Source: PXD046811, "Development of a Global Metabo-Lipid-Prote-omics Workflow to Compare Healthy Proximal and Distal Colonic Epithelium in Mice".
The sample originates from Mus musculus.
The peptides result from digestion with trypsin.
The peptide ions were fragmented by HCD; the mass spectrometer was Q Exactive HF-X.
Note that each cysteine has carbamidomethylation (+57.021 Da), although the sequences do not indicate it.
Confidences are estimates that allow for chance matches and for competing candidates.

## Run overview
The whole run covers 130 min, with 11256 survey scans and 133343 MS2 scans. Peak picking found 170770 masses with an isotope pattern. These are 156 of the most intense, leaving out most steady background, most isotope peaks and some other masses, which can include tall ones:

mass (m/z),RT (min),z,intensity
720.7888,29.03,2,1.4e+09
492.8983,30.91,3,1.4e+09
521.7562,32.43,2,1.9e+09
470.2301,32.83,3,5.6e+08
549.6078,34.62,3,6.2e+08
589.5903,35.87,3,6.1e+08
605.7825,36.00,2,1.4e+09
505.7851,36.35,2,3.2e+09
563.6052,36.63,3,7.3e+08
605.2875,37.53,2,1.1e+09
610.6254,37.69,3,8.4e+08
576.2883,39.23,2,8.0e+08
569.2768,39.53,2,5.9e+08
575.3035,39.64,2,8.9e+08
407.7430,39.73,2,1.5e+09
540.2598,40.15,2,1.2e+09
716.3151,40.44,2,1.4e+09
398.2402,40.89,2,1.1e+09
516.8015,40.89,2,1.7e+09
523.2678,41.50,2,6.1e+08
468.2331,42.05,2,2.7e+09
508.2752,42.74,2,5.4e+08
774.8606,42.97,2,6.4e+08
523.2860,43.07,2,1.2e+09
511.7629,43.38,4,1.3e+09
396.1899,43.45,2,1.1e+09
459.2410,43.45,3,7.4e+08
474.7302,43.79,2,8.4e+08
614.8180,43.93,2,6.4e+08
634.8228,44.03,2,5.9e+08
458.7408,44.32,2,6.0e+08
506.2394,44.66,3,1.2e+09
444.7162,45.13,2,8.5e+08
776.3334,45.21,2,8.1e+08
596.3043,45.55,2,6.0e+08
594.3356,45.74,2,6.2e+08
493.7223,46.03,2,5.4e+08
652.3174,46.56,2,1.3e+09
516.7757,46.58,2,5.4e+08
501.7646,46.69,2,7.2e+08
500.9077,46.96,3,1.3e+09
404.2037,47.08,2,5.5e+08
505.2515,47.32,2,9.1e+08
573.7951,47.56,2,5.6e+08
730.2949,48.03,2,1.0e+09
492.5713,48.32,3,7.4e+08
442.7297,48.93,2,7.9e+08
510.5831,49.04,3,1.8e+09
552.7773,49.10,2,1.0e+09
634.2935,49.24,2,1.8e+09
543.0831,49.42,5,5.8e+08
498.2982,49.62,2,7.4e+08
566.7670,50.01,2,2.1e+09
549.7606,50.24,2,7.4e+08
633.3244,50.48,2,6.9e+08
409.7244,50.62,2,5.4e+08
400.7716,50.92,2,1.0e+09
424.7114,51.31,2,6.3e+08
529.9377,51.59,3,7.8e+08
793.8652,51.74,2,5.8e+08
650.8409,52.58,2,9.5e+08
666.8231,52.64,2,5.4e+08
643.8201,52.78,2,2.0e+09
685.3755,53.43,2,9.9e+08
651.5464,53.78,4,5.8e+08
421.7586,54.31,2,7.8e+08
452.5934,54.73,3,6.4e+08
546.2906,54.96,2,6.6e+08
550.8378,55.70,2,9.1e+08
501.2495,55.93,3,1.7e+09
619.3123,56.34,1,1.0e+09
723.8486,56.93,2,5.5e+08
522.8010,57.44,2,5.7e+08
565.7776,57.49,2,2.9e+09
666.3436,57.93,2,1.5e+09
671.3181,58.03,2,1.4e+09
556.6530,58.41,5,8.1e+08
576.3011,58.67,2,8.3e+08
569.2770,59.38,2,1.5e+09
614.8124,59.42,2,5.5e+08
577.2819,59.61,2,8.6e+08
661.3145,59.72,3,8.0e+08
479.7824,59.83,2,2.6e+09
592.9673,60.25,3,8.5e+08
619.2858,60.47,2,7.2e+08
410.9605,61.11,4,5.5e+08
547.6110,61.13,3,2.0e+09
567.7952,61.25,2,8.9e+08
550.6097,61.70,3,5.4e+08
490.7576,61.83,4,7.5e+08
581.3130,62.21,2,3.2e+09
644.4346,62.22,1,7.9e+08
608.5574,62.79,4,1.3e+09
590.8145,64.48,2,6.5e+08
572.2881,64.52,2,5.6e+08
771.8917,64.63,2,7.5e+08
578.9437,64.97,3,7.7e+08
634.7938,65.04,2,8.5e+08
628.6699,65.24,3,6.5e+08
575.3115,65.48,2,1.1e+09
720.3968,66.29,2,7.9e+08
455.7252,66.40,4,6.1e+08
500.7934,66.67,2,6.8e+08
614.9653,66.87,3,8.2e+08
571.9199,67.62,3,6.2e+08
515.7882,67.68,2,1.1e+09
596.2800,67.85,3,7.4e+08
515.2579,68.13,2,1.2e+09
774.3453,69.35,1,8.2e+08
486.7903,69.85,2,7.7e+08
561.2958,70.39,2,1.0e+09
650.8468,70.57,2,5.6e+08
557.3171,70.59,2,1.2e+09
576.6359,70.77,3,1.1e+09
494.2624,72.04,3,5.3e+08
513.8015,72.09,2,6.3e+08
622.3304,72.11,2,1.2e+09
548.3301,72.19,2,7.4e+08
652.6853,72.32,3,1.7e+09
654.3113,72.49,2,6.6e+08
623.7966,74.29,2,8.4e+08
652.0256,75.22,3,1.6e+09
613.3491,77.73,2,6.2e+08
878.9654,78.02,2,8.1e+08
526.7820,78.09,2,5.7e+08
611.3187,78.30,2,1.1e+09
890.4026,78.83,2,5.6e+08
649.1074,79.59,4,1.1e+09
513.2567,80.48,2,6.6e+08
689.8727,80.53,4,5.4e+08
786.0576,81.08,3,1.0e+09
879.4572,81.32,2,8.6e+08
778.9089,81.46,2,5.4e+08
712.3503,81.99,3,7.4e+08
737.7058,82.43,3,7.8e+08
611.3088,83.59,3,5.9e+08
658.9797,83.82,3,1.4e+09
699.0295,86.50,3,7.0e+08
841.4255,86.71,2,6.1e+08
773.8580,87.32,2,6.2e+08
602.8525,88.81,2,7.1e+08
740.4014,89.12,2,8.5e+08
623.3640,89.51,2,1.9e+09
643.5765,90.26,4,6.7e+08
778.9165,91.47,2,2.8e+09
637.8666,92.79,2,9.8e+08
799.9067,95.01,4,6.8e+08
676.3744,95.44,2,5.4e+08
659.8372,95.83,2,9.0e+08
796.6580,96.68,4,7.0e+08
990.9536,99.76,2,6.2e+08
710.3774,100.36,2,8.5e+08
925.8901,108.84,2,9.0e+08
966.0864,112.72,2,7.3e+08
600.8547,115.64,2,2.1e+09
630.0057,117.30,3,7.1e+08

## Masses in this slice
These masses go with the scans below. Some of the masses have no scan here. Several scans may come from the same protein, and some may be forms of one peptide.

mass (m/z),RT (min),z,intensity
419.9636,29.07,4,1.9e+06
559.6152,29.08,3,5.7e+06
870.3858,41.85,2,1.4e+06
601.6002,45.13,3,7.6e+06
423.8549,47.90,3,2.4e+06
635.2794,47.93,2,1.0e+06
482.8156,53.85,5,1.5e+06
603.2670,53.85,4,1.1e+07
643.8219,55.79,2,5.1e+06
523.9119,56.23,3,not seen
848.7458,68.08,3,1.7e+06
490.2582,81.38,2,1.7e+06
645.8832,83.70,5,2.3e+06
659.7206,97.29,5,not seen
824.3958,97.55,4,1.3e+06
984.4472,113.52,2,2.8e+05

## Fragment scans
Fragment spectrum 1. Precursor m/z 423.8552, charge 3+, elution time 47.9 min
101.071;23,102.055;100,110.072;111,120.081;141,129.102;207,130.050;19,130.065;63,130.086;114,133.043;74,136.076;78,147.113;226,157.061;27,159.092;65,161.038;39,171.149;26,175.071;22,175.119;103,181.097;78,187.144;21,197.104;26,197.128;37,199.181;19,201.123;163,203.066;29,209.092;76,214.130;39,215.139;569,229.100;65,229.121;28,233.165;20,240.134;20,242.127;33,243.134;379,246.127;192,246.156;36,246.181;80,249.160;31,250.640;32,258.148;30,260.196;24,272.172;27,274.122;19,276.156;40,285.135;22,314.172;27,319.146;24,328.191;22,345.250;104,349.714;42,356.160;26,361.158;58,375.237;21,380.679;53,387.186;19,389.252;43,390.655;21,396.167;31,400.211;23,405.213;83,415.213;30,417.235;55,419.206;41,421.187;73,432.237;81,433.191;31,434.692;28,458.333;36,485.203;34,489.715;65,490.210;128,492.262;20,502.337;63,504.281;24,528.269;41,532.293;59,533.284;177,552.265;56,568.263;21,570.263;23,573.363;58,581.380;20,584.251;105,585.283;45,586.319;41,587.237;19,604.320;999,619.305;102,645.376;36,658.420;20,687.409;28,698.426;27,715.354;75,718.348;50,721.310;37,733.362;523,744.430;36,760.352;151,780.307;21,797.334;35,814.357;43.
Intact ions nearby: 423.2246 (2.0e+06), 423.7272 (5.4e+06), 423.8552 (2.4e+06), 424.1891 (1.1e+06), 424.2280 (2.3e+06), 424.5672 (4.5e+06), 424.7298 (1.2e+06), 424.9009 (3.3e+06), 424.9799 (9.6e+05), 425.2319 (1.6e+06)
Hits:
1) CIQFHYGGCK (confidence 99%)
Identified fragments: 147.113 [y1] | 421.187 [y4] | 584.251 [y5] | 721.310 [y6] | 361.158 [y6++] | 434.692 [y7++] | 274.122 [b2] | 129.102 [y1-H2O] | 130.086 [y1-NH3] | 490.210 [y8-NH3++] | 133.043 [a1] | 246.127 [a2] | 101.071 [immonium Q] | 110.072 [immonium H] | 120.081 [immonium F] | 136.076 [immonium Y]
Another precursor seems to contribute: GRWQGNDIVVK [z=3] - 214.130 [b2] | 246.181 [y2] | 345.250 [y3] | 400.211 [b3] | 458.333 [y4] | 528.269 [b4] | 573.363 [y5] | 687.409 [y6] | 744.430 [y7] | 814.357 [b7]

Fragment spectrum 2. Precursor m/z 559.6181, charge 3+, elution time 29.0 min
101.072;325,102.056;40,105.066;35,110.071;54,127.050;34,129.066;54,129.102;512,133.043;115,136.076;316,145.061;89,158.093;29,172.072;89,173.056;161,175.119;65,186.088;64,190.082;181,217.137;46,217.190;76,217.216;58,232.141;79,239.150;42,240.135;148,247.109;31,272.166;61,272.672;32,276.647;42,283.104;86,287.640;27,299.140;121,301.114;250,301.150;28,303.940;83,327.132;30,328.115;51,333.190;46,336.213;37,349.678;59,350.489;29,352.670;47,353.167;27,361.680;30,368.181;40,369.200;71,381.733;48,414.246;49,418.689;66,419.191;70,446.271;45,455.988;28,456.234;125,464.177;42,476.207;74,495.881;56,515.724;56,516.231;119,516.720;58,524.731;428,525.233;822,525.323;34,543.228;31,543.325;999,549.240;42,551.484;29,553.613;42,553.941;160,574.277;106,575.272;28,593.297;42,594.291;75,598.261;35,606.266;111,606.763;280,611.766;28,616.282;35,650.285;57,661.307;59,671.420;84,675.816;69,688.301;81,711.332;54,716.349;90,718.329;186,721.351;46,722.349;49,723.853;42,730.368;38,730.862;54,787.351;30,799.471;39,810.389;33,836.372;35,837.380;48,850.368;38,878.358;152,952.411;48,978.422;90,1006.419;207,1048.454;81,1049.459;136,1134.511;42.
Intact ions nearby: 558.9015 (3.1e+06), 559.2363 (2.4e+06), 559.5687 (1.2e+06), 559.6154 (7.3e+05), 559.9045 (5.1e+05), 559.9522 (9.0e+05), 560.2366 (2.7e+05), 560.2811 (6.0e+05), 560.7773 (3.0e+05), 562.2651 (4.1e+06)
Hits:
1) RGSLCSGCQKPITGR (confidence 99%)
Identified fragments: 175.119 [y1] | 232.141 [y2] | 333.190 [y3] | 446.271 [y4] | 543.325 [y5] | 272.166 [y5++] | 671.420 [y6] | 336.213 [y6++] | 799.471 [y7] | 414.246 [b4] | 574.277 [b5] | 287.640 [b5++] | 661.307 [b6] | 718.329 [b7] | 878.358 [b8] | 1006.419 [b9] | 1134.511 [b10] | 616.282 [b11++] | 158.093 [y1-NH3] | 723.853 [y13-NH3++] | 850.368 [a8] | 978.422 [a9] | 553.613 [precursor-H2O+++] | 553.941 [precursor-NH3+++] | 101.072 [immonium Q] | 133.043 [immonium C(cam)]
Another precursor seems to contribute: DGQYYPDDQHSHGR [z=3] - 173.056 [b2] | 301.114 [b3] | 369.200 [y3] | 456.234 [y4] | 464.177 [b4] | 721.351 [y6] | 836.372 [y7] | 1048.454 [y9]

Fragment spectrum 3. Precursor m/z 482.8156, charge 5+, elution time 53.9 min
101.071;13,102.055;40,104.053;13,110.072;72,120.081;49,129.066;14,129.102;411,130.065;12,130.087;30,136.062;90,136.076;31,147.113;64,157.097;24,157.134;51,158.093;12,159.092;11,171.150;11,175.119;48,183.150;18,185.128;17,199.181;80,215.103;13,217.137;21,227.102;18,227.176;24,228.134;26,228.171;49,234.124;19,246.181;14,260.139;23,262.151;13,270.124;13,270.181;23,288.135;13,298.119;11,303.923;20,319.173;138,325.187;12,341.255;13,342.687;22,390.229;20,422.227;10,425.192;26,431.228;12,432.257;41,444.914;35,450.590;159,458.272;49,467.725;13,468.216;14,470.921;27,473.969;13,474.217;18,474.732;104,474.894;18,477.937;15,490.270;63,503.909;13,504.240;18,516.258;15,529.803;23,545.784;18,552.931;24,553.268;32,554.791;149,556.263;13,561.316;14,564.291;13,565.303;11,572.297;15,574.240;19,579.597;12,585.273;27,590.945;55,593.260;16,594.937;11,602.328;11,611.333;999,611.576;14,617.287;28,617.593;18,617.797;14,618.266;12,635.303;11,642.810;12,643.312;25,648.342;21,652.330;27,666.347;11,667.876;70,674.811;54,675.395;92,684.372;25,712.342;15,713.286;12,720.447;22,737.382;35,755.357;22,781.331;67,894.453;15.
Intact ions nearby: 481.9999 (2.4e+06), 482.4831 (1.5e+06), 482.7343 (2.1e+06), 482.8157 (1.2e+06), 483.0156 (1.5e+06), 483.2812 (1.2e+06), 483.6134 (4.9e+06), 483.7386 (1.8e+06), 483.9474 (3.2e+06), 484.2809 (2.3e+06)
Hits:
1) TWHPEHFVCTHCQEEIGSR (confidence 90%)
Identified fragments: 175.119 [y1] | 262.151 [y2] | 319.173 [y3] | 432.257 [y4] | 288.135 [b2] | 425.192 [b3] | 468.216 [b7++] | 574.240 [b13+++] | 158.093 [y1-NH3] | 270.124 [b2-H2O] | 504.240 [b4-H2O] | 260.139 [a2] | 101.071 [immonium Q] | 102.055 [immonium E] | 110.072 [immonium H] | 120.081 [immonium F] | 159.092 [immonium W]

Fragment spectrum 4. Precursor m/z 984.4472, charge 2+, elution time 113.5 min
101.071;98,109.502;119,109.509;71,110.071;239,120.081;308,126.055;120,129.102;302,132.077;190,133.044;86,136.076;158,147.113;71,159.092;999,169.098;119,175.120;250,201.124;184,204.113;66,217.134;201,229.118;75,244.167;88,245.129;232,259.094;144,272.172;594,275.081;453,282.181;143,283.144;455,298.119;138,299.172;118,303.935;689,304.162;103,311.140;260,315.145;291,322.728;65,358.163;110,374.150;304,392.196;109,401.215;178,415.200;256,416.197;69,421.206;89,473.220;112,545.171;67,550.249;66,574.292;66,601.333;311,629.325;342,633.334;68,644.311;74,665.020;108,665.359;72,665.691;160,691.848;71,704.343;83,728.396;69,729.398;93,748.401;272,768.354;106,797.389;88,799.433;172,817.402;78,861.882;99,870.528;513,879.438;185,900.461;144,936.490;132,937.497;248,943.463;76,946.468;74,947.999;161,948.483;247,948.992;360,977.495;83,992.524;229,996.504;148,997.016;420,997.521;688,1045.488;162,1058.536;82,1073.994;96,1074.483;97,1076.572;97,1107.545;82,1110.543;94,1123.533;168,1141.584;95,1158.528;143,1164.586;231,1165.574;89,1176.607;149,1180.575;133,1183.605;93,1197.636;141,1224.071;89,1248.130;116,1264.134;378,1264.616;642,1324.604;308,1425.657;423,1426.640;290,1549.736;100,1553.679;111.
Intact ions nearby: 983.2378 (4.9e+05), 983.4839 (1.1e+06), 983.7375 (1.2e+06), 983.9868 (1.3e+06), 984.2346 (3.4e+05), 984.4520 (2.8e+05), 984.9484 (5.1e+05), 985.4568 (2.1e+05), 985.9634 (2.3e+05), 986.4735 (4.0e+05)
Hits:
1) DLWQTCGDLMFSLEPR (confidence 90%)
Identified fragments: 175.120 [y1] | 272.172 [y2] | 401.215 [y3] | 601.333 [y5] | 748.401 [y6] | 879.438 [y7] | 992.524 [y8] | 1107.545 [y9] | 1164.586 [y10] | 1324.604 [y11] | 1425.657 [y12] | 229.118 [b2] | 415.200 [b3] | 644.311 [b5] | 768.354 [y13-H2O++] | 861.882 [y14-NH3++] | 201.124 [a2] | 416.197 [int. WQT] | 101.071 [immonium Q] | 120.081 [immonium F] | 133.044 [immonium C(cam)] | 159.092 [immonium W]
Another precursor seems to contribute: NCVVELNFGQKEEPFFPPPEEFVFIHAVPVEER [z=4] - 275.081 [b2] | 304.162 [y2] | 374.150 [b3] | 473.220 [b4] | 629.325 [y5] | 728.396 [y6] | 799.433 [y7] | 936.490 [y8]

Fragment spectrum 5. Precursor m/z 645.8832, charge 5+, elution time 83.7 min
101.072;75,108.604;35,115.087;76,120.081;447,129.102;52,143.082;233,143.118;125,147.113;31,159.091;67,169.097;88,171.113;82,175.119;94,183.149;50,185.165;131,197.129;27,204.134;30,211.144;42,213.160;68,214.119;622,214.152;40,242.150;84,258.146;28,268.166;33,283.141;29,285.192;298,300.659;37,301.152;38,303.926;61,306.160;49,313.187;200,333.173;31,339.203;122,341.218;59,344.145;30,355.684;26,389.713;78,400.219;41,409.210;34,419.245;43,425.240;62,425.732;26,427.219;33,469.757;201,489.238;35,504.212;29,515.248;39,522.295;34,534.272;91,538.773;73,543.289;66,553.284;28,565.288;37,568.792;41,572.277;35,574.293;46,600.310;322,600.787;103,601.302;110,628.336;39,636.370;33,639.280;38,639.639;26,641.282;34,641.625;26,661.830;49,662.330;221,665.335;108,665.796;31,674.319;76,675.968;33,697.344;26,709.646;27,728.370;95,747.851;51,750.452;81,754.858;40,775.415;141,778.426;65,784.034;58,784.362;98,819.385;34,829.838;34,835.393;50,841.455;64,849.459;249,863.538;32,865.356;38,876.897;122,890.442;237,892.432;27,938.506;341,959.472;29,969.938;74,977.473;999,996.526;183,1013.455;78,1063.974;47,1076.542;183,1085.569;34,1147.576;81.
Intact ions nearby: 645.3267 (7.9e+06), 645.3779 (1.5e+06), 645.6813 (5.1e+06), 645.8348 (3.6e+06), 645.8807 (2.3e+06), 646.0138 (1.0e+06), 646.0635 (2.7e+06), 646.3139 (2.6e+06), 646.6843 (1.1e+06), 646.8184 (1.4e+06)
Hits:
1) TWHPEHFFCAQCGAFFGPEGFHEKDGK selected as M+2 (confidence 70%)
2) none of these (confidence 30%)
Identified fragments: 147.113 [y1] | 204.134 [y2] | 572.277 [y10++] | 600.787 [y11++] | 674.319 [y12++] | 747.851 [y13++] | 829.838 [b13++] | 865.356 [b14++] | 129.102 [y1-H2O] | 301.152 [y3-H2O] | 101.072 [immonium Q] | 120.081 [immonium F] | 159.091 [immonium W]

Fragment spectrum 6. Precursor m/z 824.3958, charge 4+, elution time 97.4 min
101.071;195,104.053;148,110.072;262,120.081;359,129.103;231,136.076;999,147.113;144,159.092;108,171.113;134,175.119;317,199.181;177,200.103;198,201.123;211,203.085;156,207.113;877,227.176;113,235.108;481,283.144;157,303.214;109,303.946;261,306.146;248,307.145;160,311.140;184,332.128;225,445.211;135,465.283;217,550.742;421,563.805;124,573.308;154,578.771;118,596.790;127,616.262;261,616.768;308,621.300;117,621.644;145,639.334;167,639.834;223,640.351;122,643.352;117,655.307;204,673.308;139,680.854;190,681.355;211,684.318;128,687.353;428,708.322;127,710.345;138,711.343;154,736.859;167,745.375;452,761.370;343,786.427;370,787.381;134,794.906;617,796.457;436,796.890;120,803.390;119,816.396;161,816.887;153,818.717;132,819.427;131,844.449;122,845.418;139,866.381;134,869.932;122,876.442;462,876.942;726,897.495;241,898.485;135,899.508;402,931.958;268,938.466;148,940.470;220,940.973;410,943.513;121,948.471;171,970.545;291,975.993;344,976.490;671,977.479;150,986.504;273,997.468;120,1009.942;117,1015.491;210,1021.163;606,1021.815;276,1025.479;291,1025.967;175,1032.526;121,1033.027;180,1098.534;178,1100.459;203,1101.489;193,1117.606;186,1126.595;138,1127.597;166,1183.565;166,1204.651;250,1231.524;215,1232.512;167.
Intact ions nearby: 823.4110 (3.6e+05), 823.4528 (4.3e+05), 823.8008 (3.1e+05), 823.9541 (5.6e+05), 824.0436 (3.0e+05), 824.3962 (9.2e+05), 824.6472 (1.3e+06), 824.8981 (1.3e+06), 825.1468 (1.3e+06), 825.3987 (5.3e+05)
Hits:
1) AYAANSHQEQMLAQYVESFTQGSIEAHKR (confidence 99%)
Identified fragments: 175.119 [y1] | 303.214 [y2] | 640.351 [y5] | 897.495 [y8] | 1126.595 [y10] | 563.805 [y10++] | 680.854 [y12++] | 745.375 [y13++] | 794.906 [y14++] | 876.442 [y15++] | 940.470 [y16++] | 975.993 [y17++] | 1032.526 [y18++] | 235.108 [b2] | 306.146 [b3] | 550.742 [b10++] | 1231.524 [b11] | 616.262 [b11++] | 708.322 [b13++] | 736.859 [y13-NH3++] | 931.958 [y16-NH3++] | 207.113 [a2] | 101.071 [immonium Q] | 104.053 [immonium M] | 110.072 [immonium H] | 120.081 [immonium F] | 136.076 [immonium Y] | 616.768 [b11++ M+1] | 681.355 [y12++ M+1] | 876.942 [y15++ M+1] | 940.973 [y16++ M+1] | 976.490 [y17++ M+1] | 1033.027 [y18++ M+1] | 1127.597 [y10 M+1]

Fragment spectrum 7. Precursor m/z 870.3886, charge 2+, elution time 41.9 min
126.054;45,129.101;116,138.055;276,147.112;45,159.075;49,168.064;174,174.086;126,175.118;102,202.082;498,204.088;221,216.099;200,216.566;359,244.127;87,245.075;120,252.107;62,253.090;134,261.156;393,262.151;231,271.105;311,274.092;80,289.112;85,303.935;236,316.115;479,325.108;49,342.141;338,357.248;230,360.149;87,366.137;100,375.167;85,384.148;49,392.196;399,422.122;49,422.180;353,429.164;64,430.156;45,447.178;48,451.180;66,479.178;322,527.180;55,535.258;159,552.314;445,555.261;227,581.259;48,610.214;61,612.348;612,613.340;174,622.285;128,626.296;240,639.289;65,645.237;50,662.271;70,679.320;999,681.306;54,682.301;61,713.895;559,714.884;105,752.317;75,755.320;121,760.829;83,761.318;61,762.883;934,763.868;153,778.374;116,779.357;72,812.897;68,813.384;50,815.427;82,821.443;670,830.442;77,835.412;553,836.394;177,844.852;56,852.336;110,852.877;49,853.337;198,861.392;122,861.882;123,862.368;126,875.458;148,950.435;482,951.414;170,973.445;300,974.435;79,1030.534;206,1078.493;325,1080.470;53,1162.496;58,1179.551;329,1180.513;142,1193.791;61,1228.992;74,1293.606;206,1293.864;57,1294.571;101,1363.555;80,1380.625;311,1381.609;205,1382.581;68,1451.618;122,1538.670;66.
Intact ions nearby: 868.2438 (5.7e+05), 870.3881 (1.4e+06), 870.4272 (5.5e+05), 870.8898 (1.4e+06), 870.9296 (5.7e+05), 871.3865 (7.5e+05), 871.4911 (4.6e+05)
Hits:
1) NSSASNTQDGVGSLCSR (confidence 99%)
Identified fragments: 175.118 [y1] | 262.151 [y2] | 422.180 [y3] | 535.258 [y4] | 679.320 [y6] | 778.374 [y7] | 835.412 [y8] | 950.435 [y9] | 1078.493 [y10] | 1179.551 [y11] | 1293.606 [y12] | 1380.625 [y13] | 1538.670 [y15] | 202.082 [b2] | 289.112 [b3] | 360.149 [b4] | 447.178 [b5] | 662.271 [b7] | 1162.496 [y11-NH3] | 581.259 [y11-H2O++] | 682.301 [y13-NH3++] | 760.829 [y15-H2O++] | 271.105 [b3-H2O] | 342.141 [b4-H2O] | 429.164 [b5-H2O] | 430.156 [b5-NH3] | 645.237 [b7-NH3] | 174.086 [a2] | 861.392 [precursor-H2O++] | 861.882 [precursor-NH3++] | 244.127 [int. VGS]

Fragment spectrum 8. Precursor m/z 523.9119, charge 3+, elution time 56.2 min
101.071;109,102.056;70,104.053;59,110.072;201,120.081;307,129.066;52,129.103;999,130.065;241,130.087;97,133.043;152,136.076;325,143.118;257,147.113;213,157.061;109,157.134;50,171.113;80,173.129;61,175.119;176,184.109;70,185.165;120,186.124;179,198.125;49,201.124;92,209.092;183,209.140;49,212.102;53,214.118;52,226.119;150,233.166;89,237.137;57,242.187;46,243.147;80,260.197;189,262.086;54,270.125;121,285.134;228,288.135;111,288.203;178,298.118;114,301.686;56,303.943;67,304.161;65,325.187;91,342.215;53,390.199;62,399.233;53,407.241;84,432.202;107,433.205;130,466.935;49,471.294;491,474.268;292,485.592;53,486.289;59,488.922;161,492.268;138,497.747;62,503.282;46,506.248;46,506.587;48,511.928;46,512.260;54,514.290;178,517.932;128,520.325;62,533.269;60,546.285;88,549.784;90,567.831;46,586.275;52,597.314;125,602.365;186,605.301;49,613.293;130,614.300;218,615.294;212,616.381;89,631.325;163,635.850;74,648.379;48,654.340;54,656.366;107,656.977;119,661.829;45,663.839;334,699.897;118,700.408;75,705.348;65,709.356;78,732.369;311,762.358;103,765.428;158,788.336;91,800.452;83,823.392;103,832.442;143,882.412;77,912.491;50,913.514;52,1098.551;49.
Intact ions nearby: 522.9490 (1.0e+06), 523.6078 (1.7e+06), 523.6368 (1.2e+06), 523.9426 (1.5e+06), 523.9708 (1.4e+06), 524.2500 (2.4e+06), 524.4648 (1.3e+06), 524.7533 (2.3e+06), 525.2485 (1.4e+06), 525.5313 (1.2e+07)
Hits:
1) CSEEIKNYIEER (confidence 90%)
Identified fragments: 175.119 [y1] | 304.161 [y2] | 433.205 [y3] | 546.285 [y4] | 709.356 [y5] | 823.392 [y6] | 597.314 [y9++] | 661.829 [y10++] | 705.348 [y11++] | 133.043 [a1] | 102.056 [immonium E] | 136.076 [immonium Y]

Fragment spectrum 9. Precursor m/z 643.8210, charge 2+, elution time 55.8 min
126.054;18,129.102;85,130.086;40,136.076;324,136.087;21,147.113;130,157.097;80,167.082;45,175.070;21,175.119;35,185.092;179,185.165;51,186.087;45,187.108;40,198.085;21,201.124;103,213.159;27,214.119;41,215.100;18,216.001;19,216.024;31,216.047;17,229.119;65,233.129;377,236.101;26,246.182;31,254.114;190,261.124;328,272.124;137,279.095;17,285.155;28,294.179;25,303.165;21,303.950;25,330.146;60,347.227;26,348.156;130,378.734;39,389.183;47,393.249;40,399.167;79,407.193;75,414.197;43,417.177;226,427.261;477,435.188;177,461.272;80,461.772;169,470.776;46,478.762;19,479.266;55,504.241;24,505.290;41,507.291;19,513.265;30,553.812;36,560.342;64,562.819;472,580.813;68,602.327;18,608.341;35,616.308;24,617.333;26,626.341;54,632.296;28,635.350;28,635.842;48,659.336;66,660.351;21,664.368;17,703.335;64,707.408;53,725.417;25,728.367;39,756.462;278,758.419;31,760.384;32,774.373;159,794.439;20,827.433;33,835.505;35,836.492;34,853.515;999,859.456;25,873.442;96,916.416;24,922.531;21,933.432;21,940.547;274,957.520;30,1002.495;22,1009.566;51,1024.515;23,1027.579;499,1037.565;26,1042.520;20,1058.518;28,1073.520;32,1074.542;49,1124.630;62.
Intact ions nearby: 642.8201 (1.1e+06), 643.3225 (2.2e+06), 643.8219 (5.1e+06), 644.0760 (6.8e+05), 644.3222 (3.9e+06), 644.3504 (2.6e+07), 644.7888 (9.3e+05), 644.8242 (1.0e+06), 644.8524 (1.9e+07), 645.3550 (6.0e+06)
Hits:
1) DLGQVAAQEAER (confidence 90%)
Identified fragments: 175.119 [y1] | 504.241 [y4] | 632.296 [y5] | 703.335 [y6] | 774.373 [y7] | 873.442 [y8] | 1058.518 [y10] | 229.119 [b2] | 414.197 [b4] | 513.265 [b5] | 201.124 [a2]

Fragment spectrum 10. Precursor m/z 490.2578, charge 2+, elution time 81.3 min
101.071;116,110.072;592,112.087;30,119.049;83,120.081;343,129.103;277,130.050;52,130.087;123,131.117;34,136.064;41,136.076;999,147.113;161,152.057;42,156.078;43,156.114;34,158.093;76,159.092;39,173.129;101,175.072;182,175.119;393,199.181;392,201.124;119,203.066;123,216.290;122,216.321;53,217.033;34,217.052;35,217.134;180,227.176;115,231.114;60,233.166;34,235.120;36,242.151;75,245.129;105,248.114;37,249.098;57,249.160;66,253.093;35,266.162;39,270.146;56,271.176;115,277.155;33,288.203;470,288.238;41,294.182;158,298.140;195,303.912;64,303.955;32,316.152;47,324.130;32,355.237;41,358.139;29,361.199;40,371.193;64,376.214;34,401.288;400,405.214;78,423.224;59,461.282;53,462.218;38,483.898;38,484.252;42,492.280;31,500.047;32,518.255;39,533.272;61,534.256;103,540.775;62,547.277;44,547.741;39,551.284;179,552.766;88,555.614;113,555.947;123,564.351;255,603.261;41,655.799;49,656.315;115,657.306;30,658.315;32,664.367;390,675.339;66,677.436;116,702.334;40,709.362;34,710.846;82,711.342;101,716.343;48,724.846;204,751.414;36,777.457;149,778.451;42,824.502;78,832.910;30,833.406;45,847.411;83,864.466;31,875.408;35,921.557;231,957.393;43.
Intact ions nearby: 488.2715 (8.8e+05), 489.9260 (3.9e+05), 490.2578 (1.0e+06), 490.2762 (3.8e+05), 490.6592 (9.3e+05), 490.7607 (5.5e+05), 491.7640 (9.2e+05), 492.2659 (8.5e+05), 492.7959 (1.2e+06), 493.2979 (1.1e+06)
Hits:
1) DSLLQEFK (confidence 99%)
Identified fragments: 147.113 [y1] | 294.182 [y2] | 423.224 [y3] | 551.284 [y4] | 664.367 [y5] | 777.457 [y6] | 203.066 [b2] | 316.152 [b3] | 833.406 [b7] | 129.103 [y1-H2O] | 130.087 [y1-NH3] | 277.155 [y2-NH3] | 405.214 [y3-H2O] | 533.272 [y4-H2O] | 534.256 [y4-NH3] | 298.140 [b3-H2O] | 175.072 [a2] | 355.237 [int. LLQ] | 371.193 [int. LQE] | 101.071 [immonium Q] | 120.081 [immonium F]

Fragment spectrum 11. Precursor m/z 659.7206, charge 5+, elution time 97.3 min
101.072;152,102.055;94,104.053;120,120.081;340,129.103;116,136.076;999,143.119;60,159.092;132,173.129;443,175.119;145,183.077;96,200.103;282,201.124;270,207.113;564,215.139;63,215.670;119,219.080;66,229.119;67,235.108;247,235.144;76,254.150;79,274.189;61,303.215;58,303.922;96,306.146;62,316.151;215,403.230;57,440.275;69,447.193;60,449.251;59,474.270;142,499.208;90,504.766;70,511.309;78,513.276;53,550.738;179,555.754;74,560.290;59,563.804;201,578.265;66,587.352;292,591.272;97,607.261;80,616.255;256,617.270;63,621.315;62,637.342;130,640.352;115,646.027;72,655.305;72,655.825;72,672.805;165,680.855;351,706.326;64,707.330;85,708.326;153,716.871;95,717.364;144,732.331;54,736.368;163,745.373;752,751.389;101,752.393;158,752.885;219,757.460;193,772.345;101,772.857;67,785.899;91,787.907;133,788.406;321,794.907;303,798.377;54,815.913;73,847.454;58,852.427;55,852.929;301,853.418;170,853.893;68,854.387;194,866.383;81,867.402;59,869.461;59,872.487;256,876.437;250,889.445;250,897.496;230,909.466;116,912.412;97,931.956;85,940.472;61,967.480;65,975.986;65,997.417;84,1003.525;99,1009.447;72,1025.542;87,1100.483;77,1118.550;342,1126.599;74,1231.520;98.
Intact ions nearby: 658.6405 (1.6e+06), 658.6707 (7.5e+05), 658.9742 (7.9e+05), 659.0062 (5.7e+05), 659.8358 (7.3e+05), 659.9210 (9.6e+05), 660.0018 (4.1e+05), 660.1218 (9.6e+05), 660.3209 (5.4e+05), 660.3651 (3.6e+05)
Same neutral mass as scan 6, at another charge and at about the same time. Recurring here: that scan's y10, y10++, y12++, y13++, y14++, y15++, y16++ and y17++.
Hits:
1) AYAANSHQEQMLAQYVESFTQGSIEAHKR (confidence 99%)
Identified fragments: 175.119 [y1] | 303.215 [y2] | 440.275 [y3] | 511.309 [y4] | 640.352 [y5] | 897.496 [y8] | 449.251 [y8++] | 1025.542 [y9] | 513.276 [y9++] | 1126.599 [y10] | 563.804 [y10++] | 637.342 [y11++] | 680.855 [y12++] | 745.373 [y13++] | 794.907 [y14++] | 876.437 [y15++] | 940.472 [y16++] | 975.986 [y17++] | 235.108 [b2] | 306.146 [b3] | 578.265 [b6] | 1100.483 [b10] | 550.738 [b10++] | 1231.520 [b11] | 616.255 [b11++] | 672.805 [b12++] | 708.326 [b13++] | 772.345 [b14++] | 853.893 [b15++] | 504.766 [y9-NH3++] | 736.368 [y13-H2O++] | 785.899 [y14-H2O++] | 931.956 [y16-NH3++] | 967.480 [y17-NH3++] | 607.261 [b11-H2O++] | 207.113 [a2] | 200.103 [int. AQ] | 229.119 [int. VE] | 101.072 [immonium Q] | 102.055 [immonium E] | 104.053 [immonium M] | 120.081 [immonium F] | 136.076 [immonium Y]
Another precursor seems to contribute: SLDMDGIIAEVR [z=2] - 201.124 [b2] | 274.189 [y2] | 316.151 [b3] | 403.230 [y3] | 447.193 [b4] | 474.270 [y4] | 587.352 [y5] | 757.460 [y7] | 872.487 [y8] | 1003.525 [y9] | 1118.550 [y10]

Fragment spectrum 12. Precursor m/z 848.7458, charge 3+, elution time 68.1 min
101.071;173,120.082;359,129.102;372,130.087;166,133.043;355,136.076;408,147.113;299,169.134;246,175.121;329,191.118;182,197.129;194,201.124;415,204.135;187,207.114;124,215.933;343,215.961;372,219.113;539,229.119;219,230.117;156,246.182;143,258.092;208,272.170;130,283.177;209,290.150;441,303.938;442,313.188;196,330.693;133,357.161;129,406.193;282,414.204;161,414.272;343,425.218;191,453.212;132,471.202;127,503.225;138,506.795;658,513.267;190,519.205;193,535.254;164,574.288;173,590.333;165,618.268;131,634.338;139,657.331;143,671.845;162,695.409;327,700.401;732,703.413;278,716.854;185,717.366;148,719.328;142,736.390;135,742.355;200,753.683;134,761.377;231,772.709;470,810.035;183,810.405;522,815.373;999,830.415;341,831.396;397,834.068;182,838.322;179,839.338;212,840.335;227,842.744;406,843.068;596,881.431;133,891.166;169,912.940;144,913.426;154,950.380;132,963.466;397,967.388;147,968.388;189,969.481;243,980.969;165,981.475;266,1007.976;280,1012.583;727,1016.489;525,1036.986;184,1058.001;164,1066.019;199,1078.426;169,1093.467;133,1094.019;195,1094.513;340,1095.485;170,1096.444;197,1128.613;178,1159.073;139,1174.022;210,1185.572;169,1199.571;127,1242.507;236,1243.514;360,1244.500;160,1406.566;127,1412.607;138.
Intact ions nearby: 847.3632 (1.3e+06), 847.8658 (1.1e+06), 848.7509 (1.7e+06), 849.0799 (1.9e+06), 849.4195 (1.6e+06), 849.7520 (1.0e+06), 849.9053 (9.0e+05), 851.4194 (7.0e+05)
Compared with scan 9, this peptide measures about 1257.59 Da heavier. The peaks in common include scan 9's b2, b4, b5 and y1.
Hits:
1) DLGQVAAQEAEREGATEETVRER (confidence 90%)
Identified fragments: 175.121 [y1] | 330.693 [y5++] | 574.288 [y10++] | 716.854 [y12++] | 881.431 [y15++] | 980.969 [y17++] | 1016.489 [y18++] | 1066.019 [y19++] | 772.709 [y21+++] | 810.405 [y22+++] | 229.119 [b2] | 414.204 [b4] | 513.267 [b5] | 1185.572 [b22++] | 1007.976 [y18-NH3++] | 1094.513 [b11-H2O] | 1095.485 [b11-NH3] | 719.328 [b14-NH3++] | 201.124 [a2] | 842.744 [precursor-H2O+++] | 843.068 [precursor-NH3+++] | 101.071 [immonium Q] | 981.475 [y17++ M+1]

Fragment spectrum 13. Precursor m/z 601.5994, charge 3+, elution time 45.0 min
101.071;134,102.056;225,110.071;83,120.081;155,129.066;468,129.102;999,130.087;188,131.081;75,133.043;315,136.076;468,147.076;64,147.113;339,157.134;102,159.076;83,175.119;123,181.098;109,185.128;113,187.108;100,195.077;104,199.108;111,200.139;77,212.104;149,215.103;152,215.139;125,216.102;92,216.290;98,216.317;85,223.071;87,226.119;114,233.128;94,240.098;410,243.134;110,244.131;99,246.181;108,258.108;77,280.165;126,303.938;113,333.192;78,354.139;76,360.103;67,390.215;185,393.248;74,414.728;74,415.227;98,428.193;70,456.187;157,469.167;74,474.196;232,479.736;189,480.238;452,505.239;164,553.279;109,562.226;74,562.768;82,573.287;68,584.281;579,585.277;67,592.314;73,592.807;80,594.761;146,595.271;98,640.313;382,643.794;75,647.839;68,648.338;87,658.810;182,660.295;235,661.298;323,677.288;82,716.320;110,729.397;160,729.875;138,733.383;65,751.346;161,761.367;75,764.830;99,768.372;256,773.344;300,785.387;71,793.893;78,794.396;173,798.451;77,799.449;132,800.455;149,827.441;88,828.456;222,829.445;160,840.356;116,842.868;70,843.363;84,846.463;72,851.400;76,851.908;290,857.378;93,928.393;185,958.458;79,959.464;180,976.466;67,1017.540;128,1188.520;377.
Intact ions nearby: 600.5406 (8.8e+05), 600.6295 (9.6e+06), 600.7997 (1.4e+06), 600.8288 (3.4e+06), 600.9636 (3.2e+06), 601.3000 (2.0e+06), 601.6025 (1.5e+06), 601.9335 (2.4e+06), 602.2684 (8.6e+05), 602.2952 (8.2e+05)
Hits:
1) EQNDKPYCQSCFVK (confidence 99%)
Identified fragments: 147.113 [y1] | 246.181 [y2] | 393.248 [y3] | 553.279 [y4] | 640.313 [y5] | 768.372 [y6] | 928.393 [y7] | 1188.520 [y9] | 594.761 [y9++] | 658.810 [y10++] | 716.320 [y11++] | 773.344 [y12++] | 258.108 [b2] | 129.102 [y1-H2O] | 130.087 [y1-NH3] | 751.346 [y6-NH3] | 456.187 [y7-NH3++] | 764.830 [y12-NH3++] | 240.098 [b2-H2O] | 354.139 [b3-H2O] | 469.167 [b4-H2O] | 857.378 [b7-H2O] | 102.056 [a1] | 101.071 [immonium Q] | 120.081 [immonium F] | 133.043 [immonium C(cam)] | 136.076 [immonium Y]

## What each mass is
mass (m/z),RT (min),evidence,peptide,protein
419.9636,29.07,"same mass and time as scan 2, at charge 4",RGSLCSGCQKPITGR,Pxn
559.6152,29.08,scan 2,RGSLCSGCQKPITGR,Pxn
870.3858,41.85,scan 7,NSSASNTQDGVGSLCSR,Pxn
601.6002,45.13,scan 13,EQNDKPYCQSCFVK,Pxn
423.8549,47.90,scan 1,CIQFHYGGCK,Ambp
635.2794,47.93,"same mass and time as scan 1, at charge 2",CIQFHYGGCK,Ambp
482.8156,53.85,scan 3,TWHPEHFVCTHCQEEIGSR,Pxn
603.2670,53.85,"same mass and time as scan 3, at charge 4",TWHPEHFVCTHCQEEIGSR,Pxn
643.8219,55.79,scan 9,DLGQVAAQEAER,Mri1
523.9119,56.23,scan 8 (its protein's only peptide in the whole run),CSEEIKNYIEER,Gng11 (rests on one peptide)
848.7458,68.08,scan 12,DLGQVAAQEAEREGATEETVRER,Mri1
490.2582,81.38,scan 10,DSLLQEFK,Ambp
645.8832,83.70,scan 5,TWHPEHFFCAQCGAFFGPEGFHEKDGK selected as M+2 (uncertain),"Pxn, if the peptide is right"
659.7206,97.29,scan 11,AYAANSHQEQMLAQYVESFTQGSIEAHKR,Dpp3
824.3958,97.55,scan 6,AYAANSHQEQMLAQYVESFTQGSIEAHKR,Dpp3
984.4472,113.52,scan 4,DLWQTCGDLMFSLEPR,Dpp3

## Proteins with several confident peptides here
- Scans 1 and 10: 2 peptides of Protein AMBP (Ambp, Q07456). These scans cover residues 158-165 and 311-320 of its 349 residues.
- Scans 2, 3, 7 and 13: 4 peptides of Paxillin (Pxn, Q8VI36). These scans cover residues 94-110, 376-394, 531-545 and 575-588 of its 591 residues. Scan 5 may belong here too.
- Scans 4, 6 and 11: 2 peptides of Dipeptidyl peptidase 3 (Dpp3, Q99KK7). These scans cover residues 142-157 and 267-295 of its 738 residues.
- Scans 9 and 12: 2 peptides of Methylthioribose-1-phosphate isomerase (Mri1, Q9CQT1). These scans cover residues 102-124 of its 369 residues.